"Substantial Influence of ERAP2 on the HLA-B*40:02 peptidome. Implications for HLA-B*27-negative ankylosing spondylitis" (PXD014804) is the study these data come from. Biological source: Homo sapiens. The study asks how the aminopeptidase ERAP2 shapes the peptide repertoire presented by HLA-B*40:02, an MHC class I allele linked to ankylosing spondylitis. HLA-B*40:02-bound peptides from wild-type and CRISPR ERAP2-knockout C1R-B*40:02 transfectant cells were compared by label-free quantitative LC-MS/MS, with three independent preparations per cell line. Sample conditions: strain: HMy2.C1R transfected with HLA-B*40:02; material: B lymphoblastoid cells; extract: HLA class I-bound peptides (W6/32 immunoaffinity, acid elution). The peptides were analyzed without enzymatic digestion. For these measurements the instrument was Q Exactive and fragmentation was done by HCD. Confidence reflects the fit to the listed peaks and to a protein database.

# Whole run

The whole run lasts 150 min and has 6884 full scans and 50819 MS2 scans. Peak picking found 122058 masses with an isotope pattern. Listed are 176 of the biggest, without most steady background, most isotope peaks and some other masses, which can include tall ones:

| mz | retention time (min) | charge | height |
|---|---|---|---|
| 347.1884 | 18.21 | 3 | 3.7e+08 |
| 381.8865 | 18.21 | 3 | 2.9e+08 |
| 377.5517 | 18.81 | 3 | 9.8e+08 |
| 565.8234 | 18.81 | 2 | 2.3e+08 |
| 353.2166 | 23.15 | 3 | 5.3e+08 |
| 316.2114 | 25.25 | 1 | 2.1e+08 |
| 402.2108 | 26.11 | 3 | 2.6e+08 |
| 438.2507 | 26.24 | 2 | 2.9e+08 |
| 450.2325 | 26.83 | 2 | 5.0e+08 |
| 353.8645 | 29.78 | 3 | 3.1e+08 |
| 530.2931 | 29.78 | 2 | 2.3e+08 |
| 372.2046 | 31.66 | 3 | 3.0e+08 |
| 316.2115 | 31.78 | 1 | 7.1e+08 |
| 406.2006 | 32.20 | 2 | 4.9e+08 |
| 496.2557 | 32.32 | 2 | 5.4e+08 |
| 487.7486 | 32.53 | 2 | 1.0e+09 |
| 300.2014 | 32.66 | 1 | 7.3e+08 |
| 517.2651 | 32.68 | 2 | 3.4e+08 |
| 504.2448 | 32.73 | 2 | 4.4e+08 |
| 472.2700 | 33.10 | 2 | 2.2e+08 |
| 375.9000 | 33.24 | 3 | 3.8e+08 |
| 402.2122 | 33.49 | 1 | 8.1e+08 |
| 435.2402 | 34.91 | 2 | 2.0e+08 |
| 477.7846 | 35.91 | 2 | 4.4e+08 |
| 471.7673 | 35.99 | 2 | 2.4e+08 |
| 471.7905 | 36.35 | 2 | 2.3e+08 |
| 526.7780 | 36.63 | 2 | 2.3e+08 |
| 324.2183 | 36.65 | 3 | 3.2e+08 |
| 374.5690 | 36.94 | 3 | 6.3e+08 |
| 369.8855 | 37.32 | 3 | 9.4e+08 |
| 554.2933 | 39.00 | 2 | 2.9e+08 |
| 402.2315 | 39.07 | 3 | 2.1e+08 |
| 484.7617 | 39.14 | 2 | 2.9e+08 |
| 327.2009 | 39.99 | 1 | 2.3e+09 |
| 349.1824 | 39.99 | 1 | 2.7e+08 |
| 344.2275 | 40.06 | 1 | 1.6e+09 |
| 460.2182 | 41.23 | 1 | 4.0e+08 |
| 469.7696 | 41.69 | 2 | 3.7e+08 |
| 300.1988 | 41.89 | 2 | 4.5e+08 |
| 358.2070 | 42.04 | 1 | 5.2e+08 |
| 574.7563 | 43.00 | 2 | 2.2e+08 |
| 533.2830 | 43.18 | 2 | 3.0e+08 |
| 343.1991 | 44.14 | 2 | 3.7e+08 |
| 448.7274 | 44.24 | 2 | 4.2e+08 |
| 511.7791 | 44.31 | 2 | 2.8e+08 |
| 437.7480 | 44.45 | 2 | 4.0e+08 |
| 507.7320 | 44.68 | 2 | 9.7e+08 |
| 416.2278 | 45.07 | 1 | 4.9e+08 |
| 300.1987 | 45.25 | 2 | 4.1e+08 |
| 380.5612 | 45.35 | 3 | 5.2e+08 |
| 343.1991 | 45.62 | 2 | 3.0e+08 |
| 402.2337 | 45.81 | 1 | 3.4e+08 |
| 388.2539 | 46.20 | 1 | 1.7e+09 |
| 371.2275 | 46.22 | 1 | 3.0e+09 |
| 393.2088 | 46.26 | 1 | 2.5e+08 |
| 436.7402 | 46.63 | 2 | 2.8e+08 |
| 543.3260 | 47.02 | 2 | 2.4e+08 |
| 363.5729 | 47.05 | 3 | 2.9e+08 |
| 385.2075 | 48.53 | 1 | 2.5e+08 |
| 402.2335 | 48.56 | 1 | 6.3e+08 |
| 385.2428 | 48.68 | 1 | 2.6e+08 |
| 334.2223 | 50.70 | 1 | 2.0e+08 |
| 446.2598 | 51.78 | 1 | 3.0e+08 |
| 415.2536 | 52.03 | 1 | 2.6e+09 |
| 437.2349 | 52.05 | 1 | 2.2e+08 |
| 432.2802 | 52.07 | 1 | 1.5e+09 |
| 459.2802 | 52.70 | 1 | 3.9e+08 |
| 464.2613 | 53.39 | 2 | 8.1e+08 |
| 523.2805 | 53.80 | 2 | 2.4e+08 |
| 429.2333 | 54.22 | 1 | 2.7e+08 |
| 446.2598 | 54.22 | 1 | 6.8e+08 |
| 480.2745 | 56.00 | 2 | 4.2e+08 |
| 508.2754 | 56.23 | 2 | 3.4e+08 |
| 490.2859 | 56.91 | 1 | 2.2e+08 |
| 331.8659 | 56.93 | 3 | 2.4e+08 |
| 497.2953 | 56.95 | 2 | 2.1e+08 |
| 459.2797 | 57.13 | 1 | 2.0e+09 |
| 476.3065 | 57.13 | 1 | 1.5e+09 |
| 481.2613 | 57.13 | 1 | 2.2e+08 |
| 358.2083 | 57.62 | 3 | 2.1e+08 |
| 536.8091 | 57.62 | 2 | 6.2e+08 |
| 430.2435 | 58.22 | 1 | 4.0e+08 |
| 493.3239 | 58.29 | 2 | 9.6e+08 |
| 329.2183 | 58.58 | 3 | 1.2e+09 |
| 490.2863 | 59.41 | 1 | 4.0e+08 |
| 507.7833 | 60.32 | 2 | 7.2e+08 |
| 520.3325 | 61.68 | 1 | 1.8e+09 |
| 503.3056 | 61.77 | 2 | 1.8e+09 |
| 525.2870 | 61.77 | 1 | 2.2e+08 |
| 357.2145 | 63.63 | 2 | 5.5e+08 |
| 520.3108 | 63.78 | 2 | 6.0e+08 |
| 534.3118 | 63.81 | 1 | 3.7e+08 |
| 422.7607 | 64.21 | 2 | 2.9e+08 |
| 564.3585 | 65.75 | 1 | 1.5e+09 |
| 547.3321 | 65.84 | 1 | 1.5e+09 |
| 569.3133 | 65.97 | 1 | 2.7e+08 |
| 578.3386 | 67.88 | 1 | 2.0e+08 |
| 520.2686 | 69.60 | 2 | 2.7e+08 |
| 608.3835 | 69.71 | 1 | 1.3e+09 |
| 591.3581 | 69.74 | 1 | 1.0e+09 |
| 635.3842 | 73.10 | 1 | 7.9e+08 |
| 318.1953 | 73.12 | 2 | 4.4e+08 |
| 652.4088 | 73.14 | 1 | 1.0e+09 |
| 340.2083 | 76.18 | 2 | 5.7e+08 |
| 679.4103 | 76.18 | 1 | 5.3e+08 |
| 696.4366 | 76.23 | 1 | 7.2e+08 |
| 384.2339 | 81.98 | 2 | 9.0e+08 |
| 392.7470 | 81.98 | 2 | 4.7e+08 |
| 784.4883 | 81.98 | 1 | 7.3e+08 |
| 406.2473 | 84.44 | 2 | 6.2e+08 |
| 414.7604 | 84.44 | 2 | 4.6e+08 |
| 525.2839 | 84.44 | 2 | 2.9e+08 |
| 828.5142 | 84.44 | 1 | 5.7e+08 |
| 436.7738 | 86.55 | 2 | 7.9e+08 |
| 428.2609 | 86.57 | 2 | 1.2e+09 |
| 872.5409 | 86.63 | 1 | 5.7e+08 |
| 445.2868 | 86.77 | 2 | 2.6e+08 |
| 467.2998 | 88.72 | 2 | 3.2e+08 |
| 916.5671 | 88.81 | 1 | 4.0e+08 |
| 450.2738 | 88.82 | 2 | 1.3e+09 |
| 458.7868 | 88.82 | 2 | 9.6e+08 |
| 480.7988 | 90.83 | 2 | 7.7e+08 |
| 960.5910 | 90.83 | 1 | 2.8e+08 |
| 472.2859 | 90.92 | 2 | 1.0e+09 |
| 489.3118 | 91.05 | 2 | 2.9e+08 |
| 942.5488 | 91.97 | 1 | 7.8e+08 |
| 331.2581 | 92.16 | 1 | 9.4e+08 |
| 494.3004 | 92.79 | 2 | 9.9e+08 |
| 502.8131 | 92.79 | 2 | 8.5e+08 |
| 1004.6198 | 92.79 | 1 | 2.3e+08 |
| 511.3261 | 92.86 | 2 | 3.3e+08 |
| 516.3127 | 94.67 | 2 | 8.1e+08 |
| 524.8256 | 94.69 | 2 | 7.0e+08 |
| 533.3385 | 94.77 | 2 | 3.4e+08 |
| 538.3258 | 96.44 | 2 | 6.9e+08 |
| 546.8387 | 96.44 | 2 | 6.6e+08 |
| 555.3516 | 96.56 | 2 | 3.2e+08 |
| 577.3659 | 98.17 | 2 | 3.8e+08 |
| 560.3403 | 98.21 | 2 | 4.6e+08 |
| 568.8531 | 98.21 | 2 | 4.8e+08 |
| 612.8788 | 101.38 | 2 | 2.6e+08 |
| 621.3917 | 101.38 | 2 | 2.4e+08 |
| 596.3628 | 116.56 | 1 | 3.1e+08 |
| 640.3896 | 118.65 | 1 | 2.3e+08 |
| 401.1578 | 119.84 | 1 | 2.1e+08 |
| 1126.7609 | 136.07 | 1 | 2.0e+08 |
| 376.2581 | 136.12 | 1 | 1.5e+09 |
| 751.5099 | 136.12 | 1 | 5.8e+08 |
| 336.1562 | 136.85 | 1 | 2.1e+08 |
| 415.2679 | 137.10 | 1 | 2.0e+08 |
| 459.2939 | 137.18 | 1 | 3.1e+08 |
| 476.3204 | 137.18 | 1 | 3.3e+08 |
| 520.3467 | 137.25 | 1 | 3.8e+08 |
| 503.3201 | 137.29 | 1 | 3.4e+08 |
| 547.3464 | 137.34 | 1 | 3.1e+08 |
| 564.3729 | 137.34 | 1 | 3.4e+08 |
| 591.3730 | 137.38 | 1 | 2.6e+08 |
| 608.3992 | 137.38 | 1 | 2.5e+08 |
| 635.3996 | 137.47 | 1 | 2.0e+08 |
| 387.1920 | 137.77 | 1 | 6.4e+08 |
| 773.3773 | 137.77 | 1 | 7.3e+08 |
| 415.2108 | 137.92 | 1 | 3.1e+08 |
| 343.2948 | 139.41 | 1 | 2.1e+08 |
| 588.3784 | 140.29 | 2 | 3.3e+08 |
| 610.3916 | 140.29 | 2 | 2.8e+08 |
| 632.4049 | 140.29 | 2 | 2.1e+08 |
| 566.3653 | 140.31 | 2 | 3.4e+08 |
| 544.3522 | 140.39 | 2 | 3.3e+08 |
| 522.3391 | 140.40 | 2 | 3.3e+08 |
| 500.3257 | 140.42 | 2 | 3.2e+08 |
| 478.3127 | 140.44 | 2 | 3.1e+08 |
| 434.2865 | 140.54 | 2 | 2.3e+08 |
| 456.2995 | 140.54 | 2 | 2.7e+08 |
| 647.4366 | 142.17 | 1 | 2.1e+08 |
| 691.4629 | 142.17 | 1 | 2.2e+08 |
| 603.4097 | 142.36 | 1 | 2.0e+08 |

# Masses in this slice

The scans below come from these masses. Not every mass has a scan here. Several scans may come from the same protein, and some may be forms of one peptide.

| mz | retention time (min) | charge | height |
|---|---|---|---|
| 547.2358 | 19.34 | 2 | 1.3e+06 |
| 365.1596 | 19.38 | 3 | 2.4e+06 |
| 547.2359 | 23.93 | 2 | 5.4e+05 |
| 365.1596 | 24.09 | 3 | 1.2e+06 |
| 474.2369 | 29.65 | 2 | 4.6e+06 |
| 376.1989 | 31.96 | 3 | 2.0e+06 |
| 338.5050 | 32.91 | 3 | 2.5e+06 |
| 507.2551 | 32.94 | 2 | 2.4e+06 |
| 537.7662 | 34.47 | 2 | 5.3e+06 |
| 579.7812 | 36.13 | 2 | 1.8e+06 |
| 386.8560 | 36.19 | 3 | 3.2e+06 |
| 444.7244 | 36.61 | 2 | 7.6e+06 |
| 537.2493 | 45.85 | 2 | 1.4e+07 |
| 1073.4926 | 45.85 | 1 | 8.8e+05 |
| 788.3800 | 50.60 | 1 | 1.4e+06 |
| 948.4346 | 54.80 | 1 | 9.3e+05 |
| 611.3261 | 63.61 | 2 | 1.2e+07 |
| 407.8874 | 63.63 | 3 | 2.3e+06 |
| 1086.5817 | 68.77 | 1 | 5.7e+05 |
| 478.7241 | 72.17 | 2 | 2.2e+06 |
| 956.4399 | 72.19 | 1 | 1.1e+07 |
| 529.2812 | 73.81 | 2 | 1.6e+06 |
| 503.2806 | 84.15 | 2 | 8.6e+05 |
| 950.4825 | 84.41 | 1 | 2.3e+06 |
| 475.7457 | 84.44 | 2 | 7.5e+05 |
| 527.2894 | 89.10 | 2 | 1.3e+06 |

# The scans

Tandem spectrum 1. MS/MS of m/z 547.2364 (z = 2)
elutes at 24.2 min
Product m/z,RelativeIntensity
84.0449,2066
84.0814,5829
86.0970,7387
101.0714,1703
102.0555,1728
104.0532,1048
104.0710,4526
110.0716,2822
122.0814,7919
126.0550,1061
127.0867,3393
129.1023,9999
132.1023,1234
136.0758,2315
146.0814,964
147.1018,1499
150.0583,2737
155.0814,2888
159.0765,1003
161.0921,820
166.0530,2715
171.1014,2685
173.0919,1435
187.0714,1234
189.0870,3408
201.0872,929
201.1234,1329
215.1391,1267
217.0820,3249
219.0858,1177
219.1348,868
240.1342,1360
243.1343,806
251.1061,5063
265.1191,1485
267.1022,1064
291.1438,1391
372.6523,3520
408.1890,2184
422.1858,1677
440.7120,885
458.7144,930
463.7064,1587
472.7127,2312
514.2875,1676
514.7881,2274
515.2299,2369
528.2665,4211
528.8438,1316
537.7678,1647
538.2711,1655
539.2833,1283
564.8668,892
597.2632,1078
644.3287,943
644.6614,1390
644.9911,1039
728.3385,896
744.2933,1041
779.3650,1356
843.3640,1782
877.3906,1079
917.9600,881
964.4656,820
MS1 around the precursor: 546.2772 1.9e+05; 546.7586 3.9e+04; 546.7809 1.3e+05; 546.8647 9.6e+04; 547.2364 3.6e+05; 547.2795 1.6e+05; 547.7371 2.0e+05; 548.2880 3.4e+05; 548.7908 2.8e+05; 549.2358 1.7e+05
Sequences that fit: {"SEKDHM[Oxidation]VTM": "99%"}
Protein: H/ACA ribonucleoprotein complex subunit DKC1 (DKC1, O60832)
Labelled peaks: E-H2O immonium (84.0449) | K-NH3 immonium (84.0814) | E immonium (102.0555) | M immonium (104.0532) | H immonium (110.0716) | y1 (150.0583) | a2 (189.0870) | b2 (217.0820) | y2 (251.1061) | b6++ (372.6523) | b7++ (422.1858) | b8-H2O++ (463.7064) | b8++ (472.7127) | b5 (597.2632) | b6 (744.2933) | b7-CH4SO (779.3650) | b7 (843.3640) | y7 (877.3906)

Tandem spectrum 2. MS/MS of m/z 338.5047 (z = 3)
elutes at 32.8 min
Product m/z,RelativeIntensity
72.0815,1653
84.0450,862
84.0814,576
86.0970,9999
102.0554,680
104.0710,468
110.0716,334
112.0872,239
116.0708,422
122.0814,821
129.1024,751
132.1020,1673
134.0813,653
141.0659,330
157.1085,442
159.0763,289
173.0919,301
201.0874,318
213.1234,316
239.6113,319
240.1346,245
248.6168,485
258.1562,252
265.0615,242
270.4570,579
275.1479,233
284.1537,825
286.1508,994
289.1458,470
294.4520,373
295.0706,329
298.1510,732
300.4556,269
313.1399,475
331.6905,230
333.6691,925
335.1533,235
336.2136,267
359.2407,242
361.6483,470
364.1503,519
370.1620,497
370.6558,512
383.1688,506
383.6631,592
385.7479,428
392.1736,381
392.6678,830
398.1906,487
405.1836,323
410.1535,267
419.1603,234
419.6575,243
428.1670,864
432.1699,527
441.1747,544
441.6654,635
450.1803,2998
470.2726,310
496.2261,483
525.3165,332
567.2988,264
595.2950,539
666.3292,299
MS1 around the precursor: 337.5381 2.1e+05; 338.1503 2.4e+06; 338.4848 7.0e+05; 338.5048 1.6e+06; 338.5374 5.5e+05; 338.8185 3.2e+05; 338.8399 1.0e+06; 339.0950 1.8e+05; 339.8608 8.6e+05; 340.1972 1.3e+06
Sequences that fit: {"RDHSVAESL": "99%"}
Protein: Delta(3,5)-Delta(2,4)-dienoyl-CoA isomerase, mitochondrial (ECH1, Q13011)
Labelled peaks: V immonium (72.0815) | E-H2O immonium (84.0450) | L/I immonium (86.0970) | E immonium (102.0554) | H immonium (110.0716) | R-NH3 immonium (112.0872) | y1 (132.1020) | internal AE-CO (173.0919) | internal AE (201.0874) | b4-H2O++ (239.6113) | b4++ (248.6168) | b5-H2O++ (289.1458) | b5++ (298.1510) | b6++ (333.6691) | b7++ (398.1906) | b4 (496.2261) | a5 (567.2988) | b5 (595.2950) | b6 (666.3292)

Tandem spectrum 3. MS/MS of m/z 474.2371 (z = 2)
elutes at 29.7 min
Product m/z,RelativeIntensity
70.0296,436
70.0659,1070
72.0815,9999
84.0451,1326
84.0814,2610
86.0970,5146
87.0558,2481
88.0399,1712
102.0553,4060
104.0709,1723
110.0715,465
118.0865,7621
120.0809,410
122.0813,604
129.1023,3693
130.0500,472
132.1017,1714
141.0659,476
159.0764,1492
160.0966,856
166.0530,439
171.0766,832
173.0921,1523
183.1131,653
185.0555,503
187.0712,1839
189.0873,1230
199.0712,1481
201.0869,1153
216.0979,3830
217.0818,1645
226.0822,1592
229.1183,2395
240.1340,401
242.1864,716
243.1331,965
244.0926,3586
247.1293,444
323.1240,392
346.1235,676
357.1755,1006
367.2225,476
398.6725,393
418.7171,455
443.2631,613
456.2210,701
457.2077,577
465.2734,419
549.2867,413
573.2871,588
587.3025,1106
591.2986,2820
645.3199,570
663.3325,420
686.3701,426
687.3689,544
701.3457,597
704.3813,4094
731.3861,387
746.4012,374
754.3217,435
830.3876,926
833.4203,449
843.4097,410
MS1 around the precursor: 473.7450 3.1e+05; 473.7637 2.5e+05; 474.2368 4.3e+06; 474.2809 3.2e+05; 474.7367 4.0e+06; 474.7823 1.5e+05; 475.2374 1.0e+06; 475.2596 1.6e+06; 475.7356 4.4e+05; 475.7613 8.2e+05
Sequences that fit: {"NEIKSEEV": "99%"}
Protein: ATP-dependent RNA helicase A (DHX9, Q08211)
Labelled peaks: V immonium (72.0815) | E-H2O immonium (84.0451) | K-NH3 immonium (84.0814) | L/I immonium (86.0970) | a1 (87.0558) | E immonium (102.0553) | y1 (118.0865) | internal SE-CO (189.0873) | internal SE-H2O (199.0712) | a2 (216.0979) | internal SE (217.0818) | b2-H2O (226.0822) | y2-H2O (229.1183) | internal IK (242.1864) | internal EI (243.1331) | b2 (244.0926) | y2 (247.1293) | internal SEE (346.1235) | b3 (357.1755) | y5-H2O (573.2871) | y5 (591.2986) | y6-H2O (686.3701) | b6 (701.3457) | y6 (704.3813) | b7 (830.3876) | y7 (833.4203)

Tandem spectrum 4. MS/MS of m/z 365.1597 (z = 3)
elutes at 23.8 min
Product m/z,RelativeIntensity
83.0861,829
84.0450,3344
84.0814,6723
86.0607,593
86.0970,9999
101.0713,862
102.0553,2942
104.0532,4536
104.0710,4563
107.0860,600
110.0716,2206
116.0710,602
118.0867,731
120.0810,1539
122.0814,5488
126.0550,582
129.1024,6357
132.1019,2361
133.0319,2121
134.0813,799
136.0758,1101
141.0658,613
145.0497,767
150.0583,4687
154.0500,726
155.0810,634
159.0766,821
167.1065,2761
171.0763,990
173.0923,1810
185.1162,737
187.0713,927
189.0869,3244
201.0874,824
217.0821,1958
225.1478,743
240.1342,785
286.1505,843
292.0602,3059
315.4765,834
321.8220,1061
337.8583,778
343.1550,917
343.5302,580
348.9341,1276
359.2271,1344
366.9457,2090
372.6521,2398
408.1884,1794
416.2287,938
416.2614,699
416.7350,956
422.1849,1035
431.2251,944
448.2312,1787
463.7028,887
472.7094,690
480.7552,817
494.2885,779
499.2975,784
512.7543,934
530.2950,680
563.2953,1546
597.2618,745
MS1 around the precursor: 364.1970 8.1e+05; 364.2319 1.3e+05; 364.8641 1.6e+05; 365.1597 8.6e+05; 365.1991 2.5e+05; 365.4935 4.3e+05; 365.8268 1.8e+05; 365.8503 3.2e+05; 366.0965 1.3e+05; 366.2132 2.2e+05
Same neutral mass as scan 1, in a different charge state and at about the same time. Recurring here: that scan's b2, b5, b6++, b7++, b8++ and y1.
Sequences that fit: {"SEKDHM[Oxidation]VTM": "99%"}
Protein: H/ACA ribonucleoprotein complex subunit DKC1 (DKC1, O60832)
Labelled peaks: E-H2O immonium (84.0450) | K-NH3 immonium (84.0814) | E immonium (102.0553) | M immonium (104.0532) | H immonium (110.0716) | y1 (150.0583) | b3++ (173.0923) | a2 (189.0869) | b2 (217.0821) | b6++ (372.6521) | b7++ (422.1849) | b8-H2O++ (463.7028) | b8++ (472.7094) | b5 (597.2618)

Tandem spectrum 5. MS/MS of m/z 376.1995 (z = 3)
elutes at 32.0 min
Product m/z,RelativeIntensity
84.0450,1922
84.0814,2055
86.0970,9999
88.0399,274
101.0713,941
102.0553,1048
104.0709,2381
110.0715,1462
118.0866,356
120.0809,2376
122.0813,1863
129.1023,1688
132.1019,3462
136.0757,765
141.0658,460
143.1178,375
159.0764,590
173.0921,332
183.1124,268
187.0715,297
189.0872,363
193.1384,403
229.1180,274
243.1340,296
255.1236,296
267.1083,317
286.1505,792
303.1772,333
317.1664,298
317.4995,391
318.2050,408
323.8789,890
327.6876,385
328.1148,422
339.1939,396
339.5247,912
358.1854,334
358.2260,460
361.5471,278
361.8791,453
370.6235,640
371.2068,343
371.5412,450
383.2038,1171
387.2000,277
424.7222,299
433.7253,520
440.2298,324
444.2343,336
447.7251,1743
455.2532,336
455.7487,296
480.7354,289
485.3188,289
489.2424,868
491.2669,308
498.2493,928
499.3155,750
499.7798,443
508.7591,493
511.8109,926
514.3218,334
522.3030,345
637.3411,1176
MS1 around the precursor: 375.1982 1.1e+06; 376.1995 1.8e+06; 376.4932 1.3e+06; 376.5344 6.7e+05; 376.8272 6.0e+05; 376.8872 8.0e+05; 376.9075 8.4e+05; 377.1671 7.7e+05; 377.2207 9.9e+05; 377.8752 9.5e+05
Sequences that fit: {"TERIHQETL": "99%"}
Protein: Basal body-orientation factor 1 (BBOF1, Q8ND07)
Labelled peaks: E-H2O immonium (84.0450) | L/I immonium (86.0970) | Q immonium (101.0713) | E immonium (102.0553) | H immonium (110.0715) | y1 (132.1019) | b6++ (383.2038) | b3 (387.2000) | b7++ (447.7251) | b8-H2O++ (489.2424) | b8++ (498.2493) | b5 (637.3411)

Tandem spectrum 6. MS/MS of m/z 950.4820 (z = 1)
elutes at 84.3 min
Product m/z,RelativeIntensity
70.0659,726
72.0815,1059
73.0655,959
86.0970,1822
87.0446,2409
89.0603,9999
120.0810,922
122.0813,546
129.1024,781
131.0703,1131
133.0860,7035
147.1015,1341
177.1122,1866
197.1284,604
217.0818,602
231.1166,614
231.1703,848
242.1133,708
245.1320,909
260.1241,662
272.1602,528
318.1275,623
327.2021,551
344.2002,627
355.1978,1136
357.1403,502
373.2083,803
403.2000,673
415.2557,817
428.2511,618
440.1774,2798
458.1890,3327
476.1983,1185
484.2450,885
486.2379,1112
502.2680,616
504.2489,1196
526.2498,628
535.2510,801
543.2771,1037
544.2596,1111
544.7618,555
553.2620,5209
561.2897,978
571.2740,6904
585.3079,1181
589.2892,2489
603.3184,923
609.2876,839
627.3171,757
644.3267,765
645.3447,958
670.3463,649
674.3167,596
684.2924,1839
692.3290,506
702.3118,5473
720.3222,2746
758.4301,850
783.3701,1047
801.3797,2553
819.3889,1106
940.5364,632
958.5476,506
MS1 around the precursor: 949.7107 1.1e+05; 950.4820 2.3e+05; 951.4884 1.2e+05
Sequences that fit: {"SETGTLMVL": "99%"}
Protein: Dual adapter for phosphotyrosine and 3-phosphotyrosine and 3-phosphoinositide (DAPP1, Q9UN19)
Labelled peaks: V immonium (72.0815) | L/I immonium (86.0970) | b2 (217.0818) | y2 (231.1703) | internal TGT-H2O (242.1133) | internal TGT (260.1241) | internal GTL (272.1602) | b3 (318.1275) | y3-H2O (344.2002) | b4-H2O (357.1403) | internal TGTL (373.2083) | internal GTLM (403.2000) | b5-H2O (458.1890) | b5 (476.1983) | b6-H2O (571.2740) | a7 (692.3290) | b7-H2O (702.3118) | b7 (720.3222) | b8-H2O (801.3797) | b8 (819.3889)

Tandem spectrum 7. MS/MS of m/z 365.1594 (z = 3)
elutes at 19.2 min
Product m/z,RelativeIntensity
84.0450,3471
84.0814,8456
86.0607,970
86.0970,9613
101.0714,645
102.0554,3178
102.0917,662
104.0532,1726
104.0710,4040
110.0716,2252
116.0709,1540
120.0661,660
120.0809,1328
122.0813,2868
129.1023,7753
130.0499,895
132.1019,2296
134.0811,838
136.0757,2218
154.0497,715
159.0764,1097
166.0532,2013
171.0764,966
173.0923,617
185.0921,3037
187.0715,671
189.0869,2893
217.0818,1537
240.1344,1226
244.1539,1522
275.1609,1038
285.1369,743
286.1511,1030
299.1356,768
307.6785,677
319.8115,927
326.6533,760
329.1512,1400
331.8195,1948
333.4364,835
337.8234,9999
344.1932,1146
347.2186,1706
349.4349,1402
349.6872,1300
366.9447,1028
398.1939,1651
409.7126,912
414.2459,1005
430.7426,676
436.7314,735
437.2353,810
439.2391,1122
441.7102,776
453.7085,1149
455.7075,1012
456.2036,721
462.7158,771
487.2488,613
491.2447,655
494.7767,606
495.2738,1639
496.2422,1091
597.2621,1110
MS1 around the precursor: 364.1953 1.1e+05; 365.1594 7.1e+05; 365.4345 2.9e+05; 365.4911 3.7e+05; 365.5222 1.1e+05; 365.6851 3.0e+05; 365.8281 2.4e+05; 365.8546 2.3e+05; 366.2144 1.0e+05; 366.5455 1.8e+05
The same precursor as scan 4, but 5 min earlier. A modification may sit on another residue here, which would move the fragments between the two sites. Recurring here: that scan's b2, b3++ and b5.
Sequences that fit: {"SEKDHMVTM[Oxidation]": "55%", "SEKDHM[Oxidation]VTM": "5%"}
Protein: H/ACA ribonucleoprotein complex subunit DKC1 (DKC1, O60832), if the peptide is right
Labelled peaks (top candidate): E-H2O immonium (84.0450) | K-NH3 immonium (84.0814) | E immonium (102.0554) | M immonium (104.0532) | H immonium (110.0716) | y1 (166.0532) | b3++ (173.0923) | a2 (189.0869) | b2 (217.0818) | b5++ (299.1356) | b8-H2O++ (455.7075) | b8-NH3++ (456.2036) | b5 (597.2621)

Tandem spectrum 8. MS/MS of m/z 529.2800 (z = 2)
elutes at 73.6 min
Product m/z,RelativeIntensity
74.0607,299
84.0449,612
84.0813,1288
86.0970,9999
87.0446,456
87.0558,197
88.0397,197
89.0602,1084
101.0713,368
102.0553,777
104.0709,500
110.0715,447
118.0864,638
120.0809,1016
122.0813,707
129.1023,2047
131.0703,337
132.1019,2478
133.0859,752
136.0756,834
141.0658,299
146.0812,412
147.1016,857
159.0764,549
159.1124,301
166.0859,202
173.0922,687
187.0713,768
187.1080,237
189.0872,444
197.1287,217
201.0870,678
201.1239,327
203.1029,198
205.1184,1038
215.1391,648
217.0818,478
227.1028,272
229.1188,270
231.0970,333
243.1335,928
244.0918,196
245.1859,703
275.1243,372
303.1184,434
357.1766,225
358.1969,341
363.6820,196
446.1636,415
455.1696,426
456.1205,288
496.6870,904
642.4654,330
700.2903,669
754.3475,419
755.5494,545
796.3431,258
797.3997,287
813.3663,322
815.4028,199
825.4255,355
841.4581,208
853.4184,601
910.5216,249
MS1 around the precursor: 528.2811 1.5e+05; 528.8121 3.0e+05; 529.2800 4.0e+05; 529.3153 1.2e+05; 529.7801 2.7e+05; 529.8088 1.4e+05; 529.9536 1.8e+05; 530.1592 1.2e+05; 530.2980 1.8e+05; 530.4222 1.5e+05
Sequences that fit: {"AEQQNELIL": "45%"}
Protein: Nuclear factor related to kappa-B-binding protein (NFRKB, Q6P4R8), if the peptide is right
Labelled peaks: E-H2O immonium (84.0449) | L/I immonium (86.0970) | N immonium (87.0558) | Q immonium (101.0713) | E immonium (102.0553) | y1 (132.1019) | a2 (173.0922) | b2 (201.0870) | y2 (245.1859) | internal NEL (357.1766) | b6 (700.2903) | b7-NH3 (796.3431) | b7 (813.3663)

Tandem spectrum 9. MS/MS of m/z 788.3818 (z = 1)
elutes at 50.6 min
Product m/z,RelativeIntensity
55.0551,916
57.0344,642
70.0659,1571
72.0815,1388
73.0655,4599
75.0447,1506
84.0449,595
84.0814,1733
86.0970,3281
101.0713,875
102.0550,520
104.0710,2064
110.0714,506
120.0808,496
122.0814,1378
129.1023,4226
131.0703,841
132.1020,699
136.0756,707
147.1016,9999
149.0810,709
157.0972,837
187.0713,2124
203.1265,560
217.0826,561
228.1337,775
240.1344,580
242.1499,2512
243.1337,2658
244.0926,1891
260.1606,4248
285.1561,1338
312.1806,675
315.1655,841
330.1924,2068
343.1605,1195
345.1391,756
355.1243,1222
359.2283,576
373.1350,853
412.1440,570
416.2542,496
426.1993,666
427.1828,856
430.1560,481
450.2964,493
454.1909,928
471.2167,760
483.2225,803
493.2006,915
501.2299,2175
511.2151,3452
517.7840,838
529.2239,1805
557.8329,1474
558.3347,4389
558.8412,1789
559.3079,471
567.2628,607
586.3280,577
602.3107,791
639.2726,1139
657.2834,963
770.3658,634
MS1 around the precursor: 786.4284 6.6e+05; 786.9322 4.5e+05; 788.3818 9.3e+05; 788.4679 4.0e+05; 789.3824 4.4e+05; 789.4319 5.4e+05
Sequences that fit: {"GEGEGVQL": "98%"}
Protein: Oxysterols receptor LXR-beta (NR1H2, P55055)
Labelled peaks: V immonium (72.0815) | E-H2O immonium (84.0449) | L/I immonium (86.0970) | Q immonium (101.0713) | E immonium (102.0550) | y1 (132.1020) | b2 (187.0713) | y2-H2O (242.1499) | b3 (244.0926) | y2 (260.1606) | internal GVQ (285.1561) | internal GEGV (343.1605) | a4 (345.1391) | b4-H2O (355.1243) | y3 (359.2283) | b4 (373.1350) | b5-H2O (412.1440) | y4 (416.2542) | b5 (430.1560) | a6 (501.2299) | b6-H2O (511.2151) | b6 (529.2239) | y6 (602.3107) | b7-H2O (639.2726) | b7 (657.2834) | prec-H2O (770.3658)

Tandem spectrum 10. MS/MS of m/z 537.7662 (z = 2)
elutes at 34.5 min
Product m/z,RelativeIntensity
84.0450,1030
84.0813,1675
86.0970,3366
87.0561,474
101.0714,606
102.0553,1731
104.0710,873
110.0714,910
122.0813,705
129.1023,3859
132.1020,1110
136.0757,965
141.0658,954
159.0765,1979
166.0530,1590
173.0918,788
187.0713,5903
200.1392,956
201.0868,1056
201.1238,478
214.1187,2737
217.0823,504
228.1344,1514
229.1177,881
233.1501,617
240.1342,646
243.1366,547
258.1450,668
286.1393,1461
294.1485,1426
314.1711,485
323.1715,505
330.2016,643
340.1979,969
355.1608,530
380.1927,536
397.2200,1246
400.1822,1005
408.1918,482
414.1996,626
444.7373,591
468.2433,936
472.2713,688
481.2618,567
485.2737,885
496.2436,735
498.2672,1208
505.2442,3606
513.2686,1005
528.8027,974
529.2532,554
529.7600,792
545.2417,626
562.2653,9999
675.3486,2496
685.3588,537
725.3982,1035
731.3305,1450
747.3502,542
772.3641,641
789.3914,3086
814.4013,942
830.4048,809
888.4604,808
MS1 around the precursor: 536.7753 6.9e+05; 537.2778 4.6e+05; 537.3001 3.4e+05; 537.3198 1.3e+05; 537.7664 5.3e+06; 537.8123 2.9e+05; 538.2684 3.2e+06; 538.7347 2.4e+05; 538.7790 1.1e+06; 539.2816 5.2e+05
Sequences that fit: {"GEVNLGPNKM[Oxidation]": "99%"}
Protein: RILP-like protein 2 (RILPL2, Q969X0)
Labelled peaks: E-H2O immonium (84.0450) | K-NH3 immonium (84.0813) | L/I immonium (86.0970) | N immonium (87.0561) | E immonium (102.0553) | a2 (159.0765) | y1 (166.0530) | b2 (187.0713) | internal NL-CO (200.1392) | internal EV-CO (201.1238) | internal VN (214.1187) | internal NL (228.1344) | internal EV (229.1177) | a3 (258.1450) | b3 (286.1393) | y2 (294.1485) | internal PNK (340.1979) | internal GPNK (397.2200) | b4 (400.1822) | y3 (408.1918) | y8++ (444.7373) | a5 (485.2737) | b5-NH3 (496.2436) | y5-CH4SO (498.2672) | y4 (505.2442) | b5 (513.2686) | prec-NH3++ (529.2532) | y5-NH3 (545.2417) | y5 (562.2653) | y6 (675.3486) | y7-CH4SO (725.3982) | y7-NH3 (772.3641) | y7 (789.3914) | y8 (888.4604)

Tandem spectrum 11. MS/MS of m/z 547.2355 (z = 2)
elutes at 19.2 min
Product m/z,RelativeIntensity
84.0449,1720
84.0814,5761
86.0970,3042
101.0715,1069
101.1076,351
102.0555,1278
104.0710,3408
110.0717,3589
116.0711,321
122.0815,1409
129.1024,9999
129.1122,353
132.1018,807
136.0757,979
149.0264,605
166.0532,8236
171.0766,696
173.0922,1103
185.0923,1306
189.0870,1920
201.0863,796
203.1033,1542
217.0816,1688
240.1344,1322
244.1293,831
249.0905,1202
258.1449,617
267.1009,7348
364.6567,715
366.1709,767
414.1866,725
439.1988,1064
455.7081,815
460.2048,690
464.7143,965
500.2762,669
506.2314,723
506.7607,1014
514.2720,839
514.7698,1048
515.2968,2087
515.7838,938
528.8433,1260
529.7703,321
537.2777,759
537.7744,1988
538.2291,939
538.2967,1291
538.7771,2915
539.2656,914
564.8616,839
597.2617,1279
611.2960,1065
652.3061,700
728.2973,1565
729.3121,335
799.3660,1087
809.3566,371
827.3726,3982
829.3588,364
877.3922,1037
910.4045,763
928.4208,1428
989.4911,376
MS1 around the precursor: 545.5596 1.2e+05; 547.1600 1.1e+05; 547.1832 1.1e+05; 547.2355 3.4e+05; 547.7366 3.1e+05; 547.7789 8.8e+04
Same precursor as scan 1, but 5 min earlier. A modification may sit on another residue here, which would move the fragments between the two sites. Recurring here: that scan's b2, b5 and y7.
Sequences that fit: {"SEKDHMVTM[Oxidation]": "99%"}
Protein: H/ACA ribonucleoprotein complex subunit DKC1 (DKC1, O60832)
Labelled peaks: E-H2O immonium (84.0449) | K-NH3 immonium (84.0814) | K immonium (101.1076) | E immonium (102.0555) | H immonium (110.0717) | y1 (166.0532) | a2 (189.0870) | y2-CH4SO (203.1033) | b2 (217.0816) | internal EK-H2O (240.1344) | internal KD (244.1293) | y2-H2O (249.0905) | internal EK (258.1449) | y2 (267.1009) | b6++ (364.6567) | y3 (366.1709) | b7++ (414.1866) | y7++ (439.1988) | b8-H2O++ (455.7081) | b4 (460.2048) | b8++ (464.7143) | prec-H2O++ (538.2291) | b5 (597.2617) | b6 (728.2973) | b7-H2O (809.3566) | b7 (827.3726) | y7 (877.3922) | b8-H2O (910.4045) | b8 (928.4208)

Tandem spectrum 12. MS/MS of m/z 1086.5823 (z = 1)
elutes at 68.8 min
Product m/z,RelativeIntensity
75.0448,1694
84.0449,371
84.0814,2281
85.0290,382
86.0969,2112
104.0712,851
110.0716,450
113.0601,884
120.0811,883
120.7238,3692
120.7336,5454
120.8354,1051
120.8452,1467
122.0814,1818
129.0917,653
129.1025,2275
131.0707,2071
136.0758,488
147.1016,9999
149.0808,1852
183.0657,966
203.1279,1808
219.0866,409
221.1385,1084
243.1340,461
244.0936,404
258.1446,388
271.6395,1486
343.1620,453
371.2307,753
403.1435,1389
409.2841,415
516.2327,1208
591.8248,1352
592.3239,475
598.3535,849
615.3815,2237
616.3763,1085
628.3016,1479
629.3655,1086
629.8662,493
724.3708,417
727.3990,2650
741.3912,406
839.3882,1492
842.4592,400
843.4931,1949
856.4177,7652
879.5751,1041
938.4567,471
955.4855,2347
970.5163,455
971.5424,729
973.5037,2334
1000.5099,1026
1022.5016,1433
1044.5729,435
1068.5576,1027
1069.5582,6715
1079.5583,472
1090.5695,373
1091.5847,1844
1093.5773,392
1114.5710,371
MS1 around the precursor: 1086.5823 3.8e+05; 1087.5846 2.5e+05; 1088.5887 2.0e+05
Sequences that fit: {"NEVERLDVL": "99%"}
Protein: Dehydrogenase/reductase SDR family member 6 (BDH2, Q9BUT1)
Labelled peaks: E-H2O immonium (84.0449) | L/I immonium (86.0969) | b2 (244.0936) | b3 (343.1620) | y5-NH3 (598.3535) | y5 (615.3815) | b5 (628.3016) | b6-NH3 (724.3708) | y6-NH3 (727.3990) | b6 (741.3912) | b7-NH3 (839.3882) | y7 (843.4931) | b7 (856.4177) | b8-NH3 (938.4567) | b8 (955.4855) | prec-NH3 (1069.5582)

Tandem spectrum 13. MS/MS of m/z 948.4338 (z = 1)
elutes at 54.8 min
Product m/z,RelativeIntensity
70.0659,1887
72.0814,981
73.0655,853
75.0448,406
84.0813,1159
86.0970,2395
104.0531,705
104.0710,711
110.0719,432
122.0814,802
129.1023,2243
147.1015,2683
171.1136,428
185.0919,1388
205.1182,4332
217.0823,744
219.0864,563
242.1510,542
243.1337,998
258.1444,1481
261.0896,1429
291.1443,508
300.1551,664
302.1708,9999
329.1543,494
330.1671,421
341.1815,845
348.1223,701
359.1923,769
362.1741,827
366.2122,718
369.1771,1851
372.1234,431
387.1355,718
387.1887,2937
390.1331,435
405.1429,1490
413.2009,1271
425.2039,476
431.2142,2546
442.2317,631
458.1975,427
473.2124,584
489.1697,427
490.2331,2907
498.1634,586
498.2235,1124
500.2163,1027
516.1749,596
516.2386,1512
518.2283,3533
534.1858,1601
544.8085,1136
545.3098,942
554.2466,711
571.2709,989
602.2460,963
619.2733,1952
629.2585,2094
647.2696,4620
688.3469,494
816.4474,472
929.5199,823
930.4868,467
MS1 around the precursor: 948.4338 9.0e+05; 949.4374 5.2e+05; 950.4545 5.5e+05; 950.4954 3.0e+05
Sequences that fit: {"MESGIEPSV": "99%"}
Protein: Glucose-induced degradation protein 8 homolog (GID8, Q9NWU2)
Labelled peaks: P immonium (70.0659) | V immonium (72.0814) | L/I immonium (86.0970) | M immonium (104.0531) | internal GI (171.1136) | internal PS (185.0919) | y2 (205.1182) | internal ES (217.0823) | internal IE (243.1337) | internal SGI (258.1444) | b2 (261.0896) | internal GIE (300.1551) | y3 (302.1708) | b3 (348.1223) | b4-H2O (387.1355) | internal ESGI (387.1887) | b4 (405.1429) | y4-H2O (413.2009) | y4 (431.2142) | a5 (490.2331) | b5-H2O (500.2163) | b5 (518.2283) | a6 (619.2733) | b6-H2O (629.2585) | b6 (647.2696) | y7 (688.3469)

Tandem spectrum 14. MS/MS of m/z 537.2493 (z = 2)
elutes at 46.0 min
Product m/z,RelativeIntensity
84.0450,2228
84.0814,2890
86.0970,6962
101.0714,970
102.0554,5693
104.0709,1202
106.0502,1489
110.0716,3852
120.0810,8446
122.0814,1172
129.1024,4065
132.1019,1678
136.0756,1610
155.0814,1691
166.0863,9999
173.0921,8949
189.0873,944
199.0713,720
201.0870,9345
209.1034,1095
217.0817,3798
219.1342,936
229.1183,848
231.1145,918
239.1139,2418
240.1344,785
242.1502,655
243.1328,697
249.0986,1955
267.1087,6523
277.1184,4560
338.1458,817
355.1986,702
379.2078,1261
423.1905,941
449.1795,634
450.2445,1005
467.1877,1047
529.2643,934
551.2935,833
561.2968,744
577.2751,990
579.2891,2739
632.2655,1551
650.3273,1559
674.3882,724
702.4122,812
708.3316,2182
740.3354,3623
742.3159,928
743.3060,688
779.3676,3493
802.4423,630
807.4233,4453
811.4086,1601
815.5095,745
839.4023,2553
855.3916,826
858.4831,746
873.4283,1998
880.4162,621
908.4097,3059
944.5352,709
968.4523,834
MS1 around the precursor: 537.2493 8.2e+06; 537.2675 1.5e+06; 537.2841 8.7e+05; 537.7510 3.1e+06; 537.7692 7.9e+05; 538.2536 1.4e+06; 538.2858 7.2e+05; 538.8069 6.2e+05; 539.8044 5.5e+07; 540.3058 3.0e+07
Sequences that fit: {"AEIQHAEEF": "99%"}
Protein: H/ACA ribonucleoprotein complex subunit DKC1 (DKC1, O60832)
Labelled peaks: E-H2O immonium (84.0450) | L/I immonium (86.0970) | Q immonium (101.0714) | E immonium (102.0554) | H immonium (110.0716) | F immonium (120.0810) | y1 (166.0863) | a2 (173.0921) | b2 (201.0870) | internal HA (209.1034) | internal IQ (242.1502) | internal EI (243.1328) | y2-H2O (277.1184) | internal HAE (338.1458) | internal IQH (379.2078) | internal IQHA (450.2445) | internal HAEE (467.1877) | a5 (551.2935) | b5 (579.2891) | y5 (632.2655) | b6 (650.3273) | y6-H2O (742.3159) | y6-NH3 (743.3060) | b7 (779.3676) | y7-H2O (855.3916) | a8 (880.4162) | b8 (908.4097)

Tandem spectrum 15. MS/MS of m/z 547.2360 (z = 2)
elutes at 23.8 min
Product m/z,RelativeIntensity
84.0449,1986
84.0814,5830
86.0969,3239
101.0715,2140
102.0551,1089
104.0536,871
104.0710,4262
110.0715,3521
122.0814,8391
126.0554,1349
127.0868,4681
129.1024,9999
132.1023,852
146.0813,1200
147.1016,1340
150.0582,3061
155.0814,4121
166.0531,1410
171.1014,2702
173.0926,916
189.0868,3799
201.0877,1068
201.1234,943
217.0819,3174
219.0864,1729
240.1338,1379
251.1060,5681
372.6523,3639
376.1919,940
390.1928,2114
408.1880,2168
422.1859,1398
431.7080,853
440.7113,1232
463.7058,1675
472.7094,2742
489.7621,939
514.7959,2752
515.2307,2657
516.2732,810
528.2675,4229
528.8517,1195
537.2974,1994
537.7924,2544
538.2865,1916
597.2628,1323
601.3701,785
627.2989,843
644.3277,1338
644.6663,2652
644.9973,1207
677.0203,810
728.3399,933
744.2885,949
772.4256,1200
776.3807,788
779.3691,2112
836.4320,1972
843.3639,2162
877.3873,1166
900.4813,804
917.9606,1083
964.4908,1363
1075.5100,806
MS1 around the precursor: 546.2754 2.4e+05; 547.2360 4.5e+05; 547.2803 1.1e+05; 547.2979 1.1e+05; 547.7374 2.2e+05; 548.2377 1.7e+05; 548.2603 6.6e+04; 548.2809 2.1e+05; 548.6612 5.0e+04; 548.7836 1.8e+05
Same neutral mass as scan 4, at another charge and at about the same time. The peaks in common include scan 4's b2, b5, b6++, b7++, b8++ and y1.
Sequences that fit: {"SEKDHM[Oxidation]VTM": "99%"}
Protein: H/ACA ribonucleoprotein complex subunit DKC1 (DKC1, O60832)
Labelled peaks: E-H2O immonium (84.0449) | K-NH3 immonium (84.0814) | E immonium (102.0551) | M immonium (104.0536) | H immonium (110.0715) | y1 (150.0582) | a2 (189.0868) | b2 (217.0819) | y2 (251.1060) | b6++ (372.6523) | b7++ (422.1859) | b8-H2O++ (463.7058) | b8++ (472.7094) | b5 (597.2628) | b7-CH4SO (779.3691) | b7 (843.3639) | y7 (877.3873)

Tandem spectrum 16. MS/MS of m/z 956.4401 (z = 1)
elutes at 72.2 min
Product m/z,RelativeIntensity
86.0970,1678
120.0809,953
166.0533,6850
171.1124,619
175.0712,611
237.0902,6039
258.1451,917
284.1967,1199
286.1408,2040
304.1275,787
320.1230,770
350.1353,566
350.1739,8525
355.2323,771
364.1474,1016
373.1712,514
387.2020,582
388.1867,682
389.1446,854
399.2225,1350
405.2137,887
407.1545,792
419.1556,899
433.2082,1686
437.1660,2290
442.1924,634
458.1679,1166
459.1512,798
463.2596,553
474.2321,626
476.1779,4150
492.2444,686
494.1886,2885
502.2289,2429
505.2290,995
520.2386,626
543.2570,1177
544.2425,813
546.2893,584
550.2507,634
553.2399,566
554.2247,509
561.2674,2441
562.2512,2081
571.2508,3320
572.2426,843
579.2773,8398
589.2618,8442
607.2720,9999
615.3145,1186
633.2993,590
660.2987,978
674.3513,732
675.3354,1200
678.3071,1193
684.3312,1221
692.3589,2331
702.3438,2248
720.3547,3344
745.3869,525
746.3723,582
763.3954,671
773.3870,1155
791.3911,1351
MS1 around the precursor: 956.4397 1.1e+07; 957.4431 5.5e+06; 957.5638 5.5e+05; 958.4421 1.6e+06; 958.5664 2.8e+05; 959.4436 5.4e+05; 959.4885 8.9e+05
Sequences that fit: {"SSFDGIIAM[Oxidation]": "98%"}
Protein: Transcription elongation factor SPT4 (SUPT4H1, P63272)
Labelled peaks: L/I immonium (86.0970) | F immonium (120.0809) | y1 (166.0533) | internal GI (171.1124) | b2 (175.0712) | y2 (237.0902) | internal GII (284.1967) | internal DGI (286.1408) | internal FDG (320.1230) | internal SFD (350.1353) | y3 (350.1739) | internal GIIA (355.2323) | internal DGII (399.2225) | internal SFDG (407.1545) | b4-H2O (419.1556) | internal FDGI (433.2082) | b4 (437.1660) | y4 (463.2596) | b5-H2O (476.1779) | b5 (494.1886) | a6 (579.2773) | b6-H2O (589.2618) | b6 (607.2720) | a7 (692.3589) | b7-H2O (702.3438) | b7 (720.3547) | a8 (763.3954) | b8-H2O (773.3870) | b8 (791.3911)

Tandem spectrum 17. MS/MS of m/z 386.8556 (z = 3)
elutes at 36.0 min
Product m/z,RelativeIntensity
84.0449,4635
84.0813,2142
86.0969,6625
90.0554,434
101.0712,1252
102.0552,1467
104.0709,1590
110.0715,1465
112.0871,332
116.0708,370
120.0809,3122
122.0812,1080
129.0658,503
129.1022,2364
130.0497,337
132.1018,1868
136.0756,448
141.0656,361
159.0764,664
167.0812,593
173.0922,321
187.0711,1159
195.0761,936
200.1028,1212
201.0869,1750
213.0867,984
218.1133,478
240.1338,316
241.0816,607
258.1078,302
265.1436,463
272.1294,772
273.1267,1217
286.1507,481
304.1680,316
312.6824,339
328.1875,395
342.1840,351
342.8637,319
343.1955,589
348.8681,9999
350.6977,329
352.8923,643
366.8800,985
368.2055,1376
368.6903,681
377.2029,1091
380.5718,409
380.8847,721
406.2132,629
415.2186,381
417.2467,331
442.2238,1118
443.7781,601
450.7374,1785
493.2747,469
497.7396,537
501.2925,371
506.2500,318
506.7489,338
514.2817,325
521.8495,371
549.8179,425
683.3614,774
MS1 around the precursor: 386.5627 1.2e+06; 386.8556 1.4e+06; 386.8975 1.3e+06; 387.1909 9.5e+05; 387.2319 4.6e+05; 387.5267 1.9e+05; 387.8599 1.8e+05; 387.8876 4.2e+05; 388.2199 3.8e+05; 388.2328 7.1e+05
Sequences that fit: {"EEFERIHQA": "99%"}
Protein: Nuclear factor related to kappa-B-binding protein (NFRKB, Q6P4R8)
Labelled peaks: E-H2O immonium (84.0449) | L/I immonium (86.0969) | y1 (90.0554) | Q immonium (101.0712) | a1 (102.0552) | H immonium (110.0715) | R-NH3 immonium (112.0871) | F immonium (120.0809) | y2-H2O (200.1028) | y2-NH3 (201.0869) | y2 (218.1133) | b2-H2O (241.0816) | y5-NH3++ (304.1680) | y5++ (312.6824) | y6-NH3++ (368.6903) | y6++ (377.2029) | y7-NH3++ (442.2238) | y7++ (450.7374) | y8-H2O++ (506.2500) | y8-NH3++ (506.7489)

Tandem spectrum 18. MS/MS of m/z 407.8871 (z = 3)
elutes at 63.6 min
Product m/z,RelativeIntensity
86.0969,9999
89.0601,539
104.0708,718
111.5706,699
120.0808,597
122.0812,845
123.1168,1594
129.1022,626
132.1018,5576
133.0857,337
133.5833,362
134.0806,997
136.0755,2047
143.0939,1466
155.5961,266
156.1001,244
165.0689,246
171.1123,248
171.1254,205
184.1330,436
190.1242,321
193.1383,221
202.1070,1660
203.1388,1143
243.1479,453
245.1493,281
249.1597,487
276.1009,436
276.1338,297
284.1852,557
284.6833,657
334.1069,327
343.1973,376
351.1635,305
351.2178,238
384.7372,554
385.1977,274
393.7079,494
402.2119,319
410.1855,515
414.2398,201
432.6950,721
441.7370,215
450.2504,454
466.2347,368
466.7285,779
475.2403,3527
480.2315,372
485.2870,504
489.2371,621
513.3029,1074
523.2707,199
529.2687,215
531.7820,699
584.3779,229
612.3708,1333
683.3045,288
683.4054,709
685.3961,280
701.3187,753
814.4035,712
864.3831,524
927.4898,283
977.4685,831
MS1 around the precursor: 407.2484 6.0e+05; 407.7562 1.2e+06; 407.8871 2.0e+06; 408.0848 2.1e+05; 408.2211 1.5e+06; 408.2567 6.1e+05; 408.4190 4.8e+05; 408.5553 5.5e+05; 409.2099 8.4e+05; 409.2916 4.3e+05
Sequences that fit: {"REKDGDLYIL": "99%"}
Protein: Heparan sulfate 2-O-sulfotransferase 1 (HS2ST1, Q7LGA3)
Labelled peaks: L/I immonium (86.0969) | y1 (132.1018) | Y immonium (136.0755) | b6++ (351.1635) | prec-NH3+++ (402.2119) | b3 (414.2398) | b8-H2O++ (480.2315) | b8++ (489.2371) | b4 (529.2687) | b6-H2O (683.3045) | b6 (701.3187) | b7 (814.4035) | b8 (977.4685)

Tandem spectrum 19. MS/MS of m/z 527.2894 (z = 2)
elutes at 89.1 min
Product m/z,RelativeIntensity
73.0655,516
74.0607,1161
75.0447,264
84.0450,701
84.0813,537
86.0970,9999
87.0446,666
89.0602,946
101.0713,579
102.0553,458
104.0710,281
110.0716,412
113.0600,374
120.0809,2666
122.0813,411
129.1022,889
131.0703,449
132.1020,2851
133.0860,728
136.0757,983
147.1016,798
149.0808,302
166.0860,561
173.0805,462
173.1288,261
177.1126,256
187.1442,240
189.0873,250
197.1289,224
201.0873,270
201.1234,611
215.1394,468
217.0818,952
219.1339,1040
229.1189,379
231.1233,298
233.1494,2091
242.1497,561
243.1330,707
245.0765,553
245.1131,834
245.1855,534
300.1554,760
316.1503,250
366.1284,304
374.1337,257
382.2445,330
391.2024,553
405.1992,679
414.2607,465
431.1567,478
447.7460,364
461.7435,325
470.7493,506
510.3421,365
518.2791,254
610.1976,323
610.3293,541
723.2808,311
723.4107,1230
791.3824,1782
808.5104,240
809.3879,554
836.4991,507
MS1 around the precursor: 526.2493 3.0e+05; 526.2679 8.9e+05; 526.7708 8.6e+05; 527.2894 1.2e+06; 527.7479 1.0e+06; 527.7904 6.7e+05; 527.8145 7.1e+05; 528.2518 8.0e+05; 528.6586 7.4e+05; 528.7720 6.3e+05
Sequences that fit: {"[Gln->pyro-Glu]-QDFGLKHLL": "99%"}
Protein: F-box/LRR-repeat protein 16 (FBXL16, Q8N461)
Labelled peaks: a1 (84.0450) | K-NH3 immonium (84.0813) | L/I immonium (86.0970) | Q immonium (101.0713) | H immonium (110.0716) | F immonium (120.0809) | y1 (132.1020) | y2 (245.1855) | b3 (374.1337) | y3 (382.2445) | b7++ (405.1992) | y7++ (414.2607) | b4 (431.1567) | b8++ (461.7435) | y4 (510.3421) | prec-H2O++ (518.2791) | b7-H2O (791.3824) | b7 (809.3879)

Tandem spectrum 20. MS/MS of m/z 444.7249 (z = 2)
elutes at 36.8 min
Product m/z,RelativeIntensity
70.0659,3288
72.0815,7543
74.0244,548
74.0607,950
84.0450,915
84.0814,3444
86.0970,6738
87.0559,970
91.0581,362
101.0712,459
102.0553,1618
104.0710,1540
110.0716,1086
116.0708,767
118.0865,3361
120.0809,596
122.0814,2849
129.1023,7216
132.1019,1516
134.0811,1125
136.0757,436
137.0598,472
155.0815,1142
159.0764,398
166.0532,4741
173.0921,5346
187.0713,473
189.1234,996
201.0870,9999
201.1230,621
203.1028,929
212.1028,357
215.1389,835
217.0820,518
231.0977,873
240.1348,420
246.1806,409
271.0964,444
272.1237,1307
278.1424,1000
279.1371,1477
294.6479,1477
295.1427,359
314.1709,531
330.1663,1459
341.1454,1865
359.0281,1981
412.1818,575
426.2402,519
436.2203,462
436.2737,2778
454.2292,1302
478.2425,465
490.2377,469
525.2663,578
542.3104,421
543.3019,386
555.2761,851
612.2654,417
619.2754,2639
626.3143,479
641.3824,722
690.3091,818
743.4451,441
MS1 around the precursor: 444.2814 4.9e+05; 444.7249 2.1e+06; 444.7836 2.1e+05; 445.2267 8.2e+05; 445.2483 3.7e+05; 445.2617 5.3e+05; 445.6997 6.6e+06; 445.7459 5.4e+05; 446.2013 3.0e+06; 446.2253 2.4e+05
Sequences that fit: {"AEITNGNAV": "80%"}
Protein: Gem-associated protein 5 (GEMIN5, Q8TEQ6), if the peptide is right
Labelled peaks: V immonium (72.0815) | T immonium (74.0607) | E-H2O immonium (84.0450) | L/I immonium (86.0970) | N immonium (87.0559) | E immonium (102.0553) | y1 (118.0865) | a2 (173.0921) | y2 (189.1234) | b2 (201.0870) | b3 (314.1709)
Further peaks fit a co-eluting peptide: AEAPGGELM[Oxidation]/2 at m/z 445.70, with y1 (166.0532) | b3 (272.1237) | y2 (279.1371) | b7 (612.2654) | y6 (619.2754) | y7 (690.3091)

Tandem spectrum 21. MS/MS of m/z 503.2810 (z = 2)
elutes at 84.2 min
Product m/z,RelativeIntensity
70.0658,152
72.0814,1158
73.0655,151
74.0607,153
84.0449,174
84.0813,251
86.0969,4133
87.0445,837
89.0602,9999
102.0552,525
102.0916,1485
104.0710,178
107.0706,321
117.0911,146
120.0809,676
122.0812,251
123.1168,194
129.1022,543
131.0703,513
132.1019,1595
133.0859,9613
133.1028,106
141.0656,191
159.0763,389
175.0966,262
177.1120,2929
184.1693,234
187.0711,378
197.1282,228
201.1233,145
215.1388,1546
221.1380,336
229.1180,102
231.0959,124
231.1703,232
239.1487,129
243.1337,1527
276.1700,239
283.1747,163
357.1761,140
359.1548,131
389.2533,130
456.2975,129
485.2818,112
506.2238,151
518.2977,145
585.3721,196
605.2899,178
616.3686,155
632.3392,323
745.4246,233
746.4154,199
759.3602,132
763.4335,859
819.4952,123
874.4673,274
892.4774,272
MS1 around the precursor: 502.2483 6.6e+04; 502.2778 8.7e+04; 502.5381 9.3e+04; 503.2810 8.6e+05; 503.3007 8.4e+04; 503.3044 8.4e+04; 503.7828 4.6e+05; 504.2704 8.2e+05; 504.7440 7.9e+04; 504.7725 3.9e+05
Sequences that fit: {"LEFKINEL": "90%"}
Protein: GRIP and coiled-coil domain-containing protein 2 (GCC2, Q8IWJ2)
Labelled peaks: E-H2O immonium (84.0449) | K-NH3 immonium (84.0813) | L/I immonium (86.0969) | E immonium (102.0552) | F immonium (120.0809) | y1 (132.1019) | a2 (215.1388) | b2 (243.1337) | y3-H2O (357.1761) | internal FKI (389.2533) | b4 (518.2977) | y5 (616.3686) | b6 (745.4246) | y6-NH3 (746.4154) | y6 (763.4335) | b7 (874.4673) | y7 (892.4774)

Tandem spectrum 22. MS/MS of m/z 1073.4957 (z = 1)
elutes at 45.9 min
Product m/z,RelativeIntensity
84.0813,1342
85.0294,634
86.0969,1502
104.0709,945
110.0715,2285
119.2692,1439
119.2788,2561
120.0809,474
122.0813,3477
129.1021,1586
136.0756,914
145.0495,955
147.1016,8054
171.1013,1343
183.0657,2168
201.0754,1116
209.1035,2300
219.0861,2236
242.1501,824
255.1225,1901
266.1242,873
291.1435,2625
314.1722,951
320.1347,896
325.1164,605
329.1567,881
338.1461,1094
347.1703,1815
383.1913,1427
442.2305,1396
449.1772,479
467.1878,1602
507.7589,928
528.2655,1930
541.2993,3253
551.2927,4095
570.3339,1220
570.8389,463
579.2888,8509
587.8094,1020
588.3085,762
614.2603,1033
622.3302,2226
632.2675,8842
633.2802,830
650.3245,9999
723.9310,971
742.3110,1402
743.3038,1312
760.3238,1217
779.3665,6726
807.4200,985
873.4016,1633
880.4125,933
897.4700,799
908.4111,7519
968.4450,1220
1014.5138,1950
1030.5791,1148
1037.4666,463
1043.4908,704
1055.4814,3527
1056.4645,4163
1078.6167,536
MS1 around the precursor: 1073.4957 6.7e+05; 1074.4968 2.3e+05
Same neutral mass as scan 14, at another charge and at about the same time. Shared peaks include scan 14's b5, b6, b7, b8 and y5.
Sequences that fit: {"AEIQHAEEF": "99%"}
Protein: H/ACA ribonucleoprotein complex subunit DKC1 (DKC1, O60832)
Labelled peaks: L/I immonium (86.0969) | H immonium (110.0715) | F immonium (120.0809) | internal HA (209.1035) | internal IQ (242.1501) | internal QH (266.1242) | b3 (314.1722) | internal HAE-H2O (320.1347) | internal HAE (338.1461) | b4 (442.2305) | internal HAEE (467.1878) | a5 (551.2927) | b5 (579.2888) | y5-H2O (614.2603) | a6 (622.3302) | y5 (632.2675) | b6 (650.3245) | y6-H2O (742.3110) | y6-NH3 (743.3038) | y6 (760.3238) | b7 (779.3665) | y7 (873.4016) | a8 (880.4125) | b8 (908.4111) | prec-H2O (1055.4814) | prec-NH3 (1056.4645)

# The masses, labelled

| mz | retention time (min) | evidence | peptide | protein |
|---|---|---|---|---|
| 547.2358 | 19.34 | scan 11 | SEKDHMVTM[Oxidation] | DKC1 |
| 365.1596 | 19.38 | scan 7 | SEKDHMVTM[Oxidation] (uncertain) | DKC1, if the peptide is right |
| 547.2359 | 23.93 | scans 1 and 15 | SEKDHM[Oxidation]VTM | DKC1 |
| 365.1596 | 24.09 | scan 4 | SEKDHM[Oxidation]VTM | DKC1 |
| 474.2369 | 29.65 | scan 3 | NEIKSEEV | DHX9 |
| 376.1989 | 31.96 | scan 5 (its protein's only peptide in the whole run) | TERIHQETL | BBOF1 (rests on one peptide) |
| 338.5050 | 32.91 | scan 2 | RDHSVAESL | ECH1 |
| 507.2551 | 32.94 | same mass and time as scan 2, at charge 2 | RDHSVAESL | ECH1 |
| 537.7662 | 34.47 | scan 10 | GEVNLGPNKM[Oxidation] | RILPL2 |
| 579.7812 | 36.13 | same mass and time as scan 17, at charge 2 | EEFERIHQA | NFRKB |
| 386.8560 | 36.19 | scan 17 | EEFERIHQA | NFRKB |
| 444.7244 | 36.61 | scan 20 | AEITNGNAV (uncertain) | GEMIN5, if the peptide is right |
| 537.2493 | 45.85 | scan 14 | AEIQHAEEF | DKC1 |
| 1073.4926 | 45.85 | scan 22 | AEIQHAEEF | DKC1 |
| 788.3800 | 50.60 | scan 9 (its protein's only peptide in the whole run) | GEGEGVQL | NR1H2 (rests on one peptide) |
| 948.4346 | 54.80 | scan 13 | MESGIEPSV | GID8 |
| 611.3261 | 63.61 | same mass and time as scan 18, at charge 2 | REKDGDLYIL | HS2ST1 |
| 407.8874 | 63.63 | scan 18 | REKDGDLYIL | HS2ST1 |
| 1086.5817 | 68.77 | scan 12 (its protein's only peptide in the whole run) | NEVERLDVL | BDH2 (rests on one peptide) |
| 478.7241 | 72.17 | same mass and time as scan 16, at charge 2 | SSFDGIIAM[Oxidation] | SUPT4H1 |
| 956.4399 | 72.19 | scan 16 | SSFDGIIAM[Oxidation] | SUPT4H1 |
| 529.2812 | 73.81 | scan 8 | AEQQNELIL (only a guess) | NFRKB, if the peptide is right |
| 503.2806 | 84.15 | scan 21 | LEFKINEL | GCC2 |
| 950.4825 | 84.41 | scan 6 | SETGTLMVL | DAPP1 |
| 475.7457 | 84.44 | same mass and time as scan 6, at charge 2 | SETGTLMVL | DAPP1 |
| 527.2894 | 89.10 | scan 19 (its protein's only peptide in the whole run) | [Gln->pyro-Glu]-QDFGLKHLL | FBXL16 (rests on one peptide) |

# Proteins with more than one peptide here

- Scans 1, 4, 11, 14, 15 and 22: 2 peptides of H/ACA ribonucleoprotein complex subunit DKC1 (DKC1, O60832). These scans cover residues 28-36 and 255-263 of its 514 residues. Scan 7 may belong here too.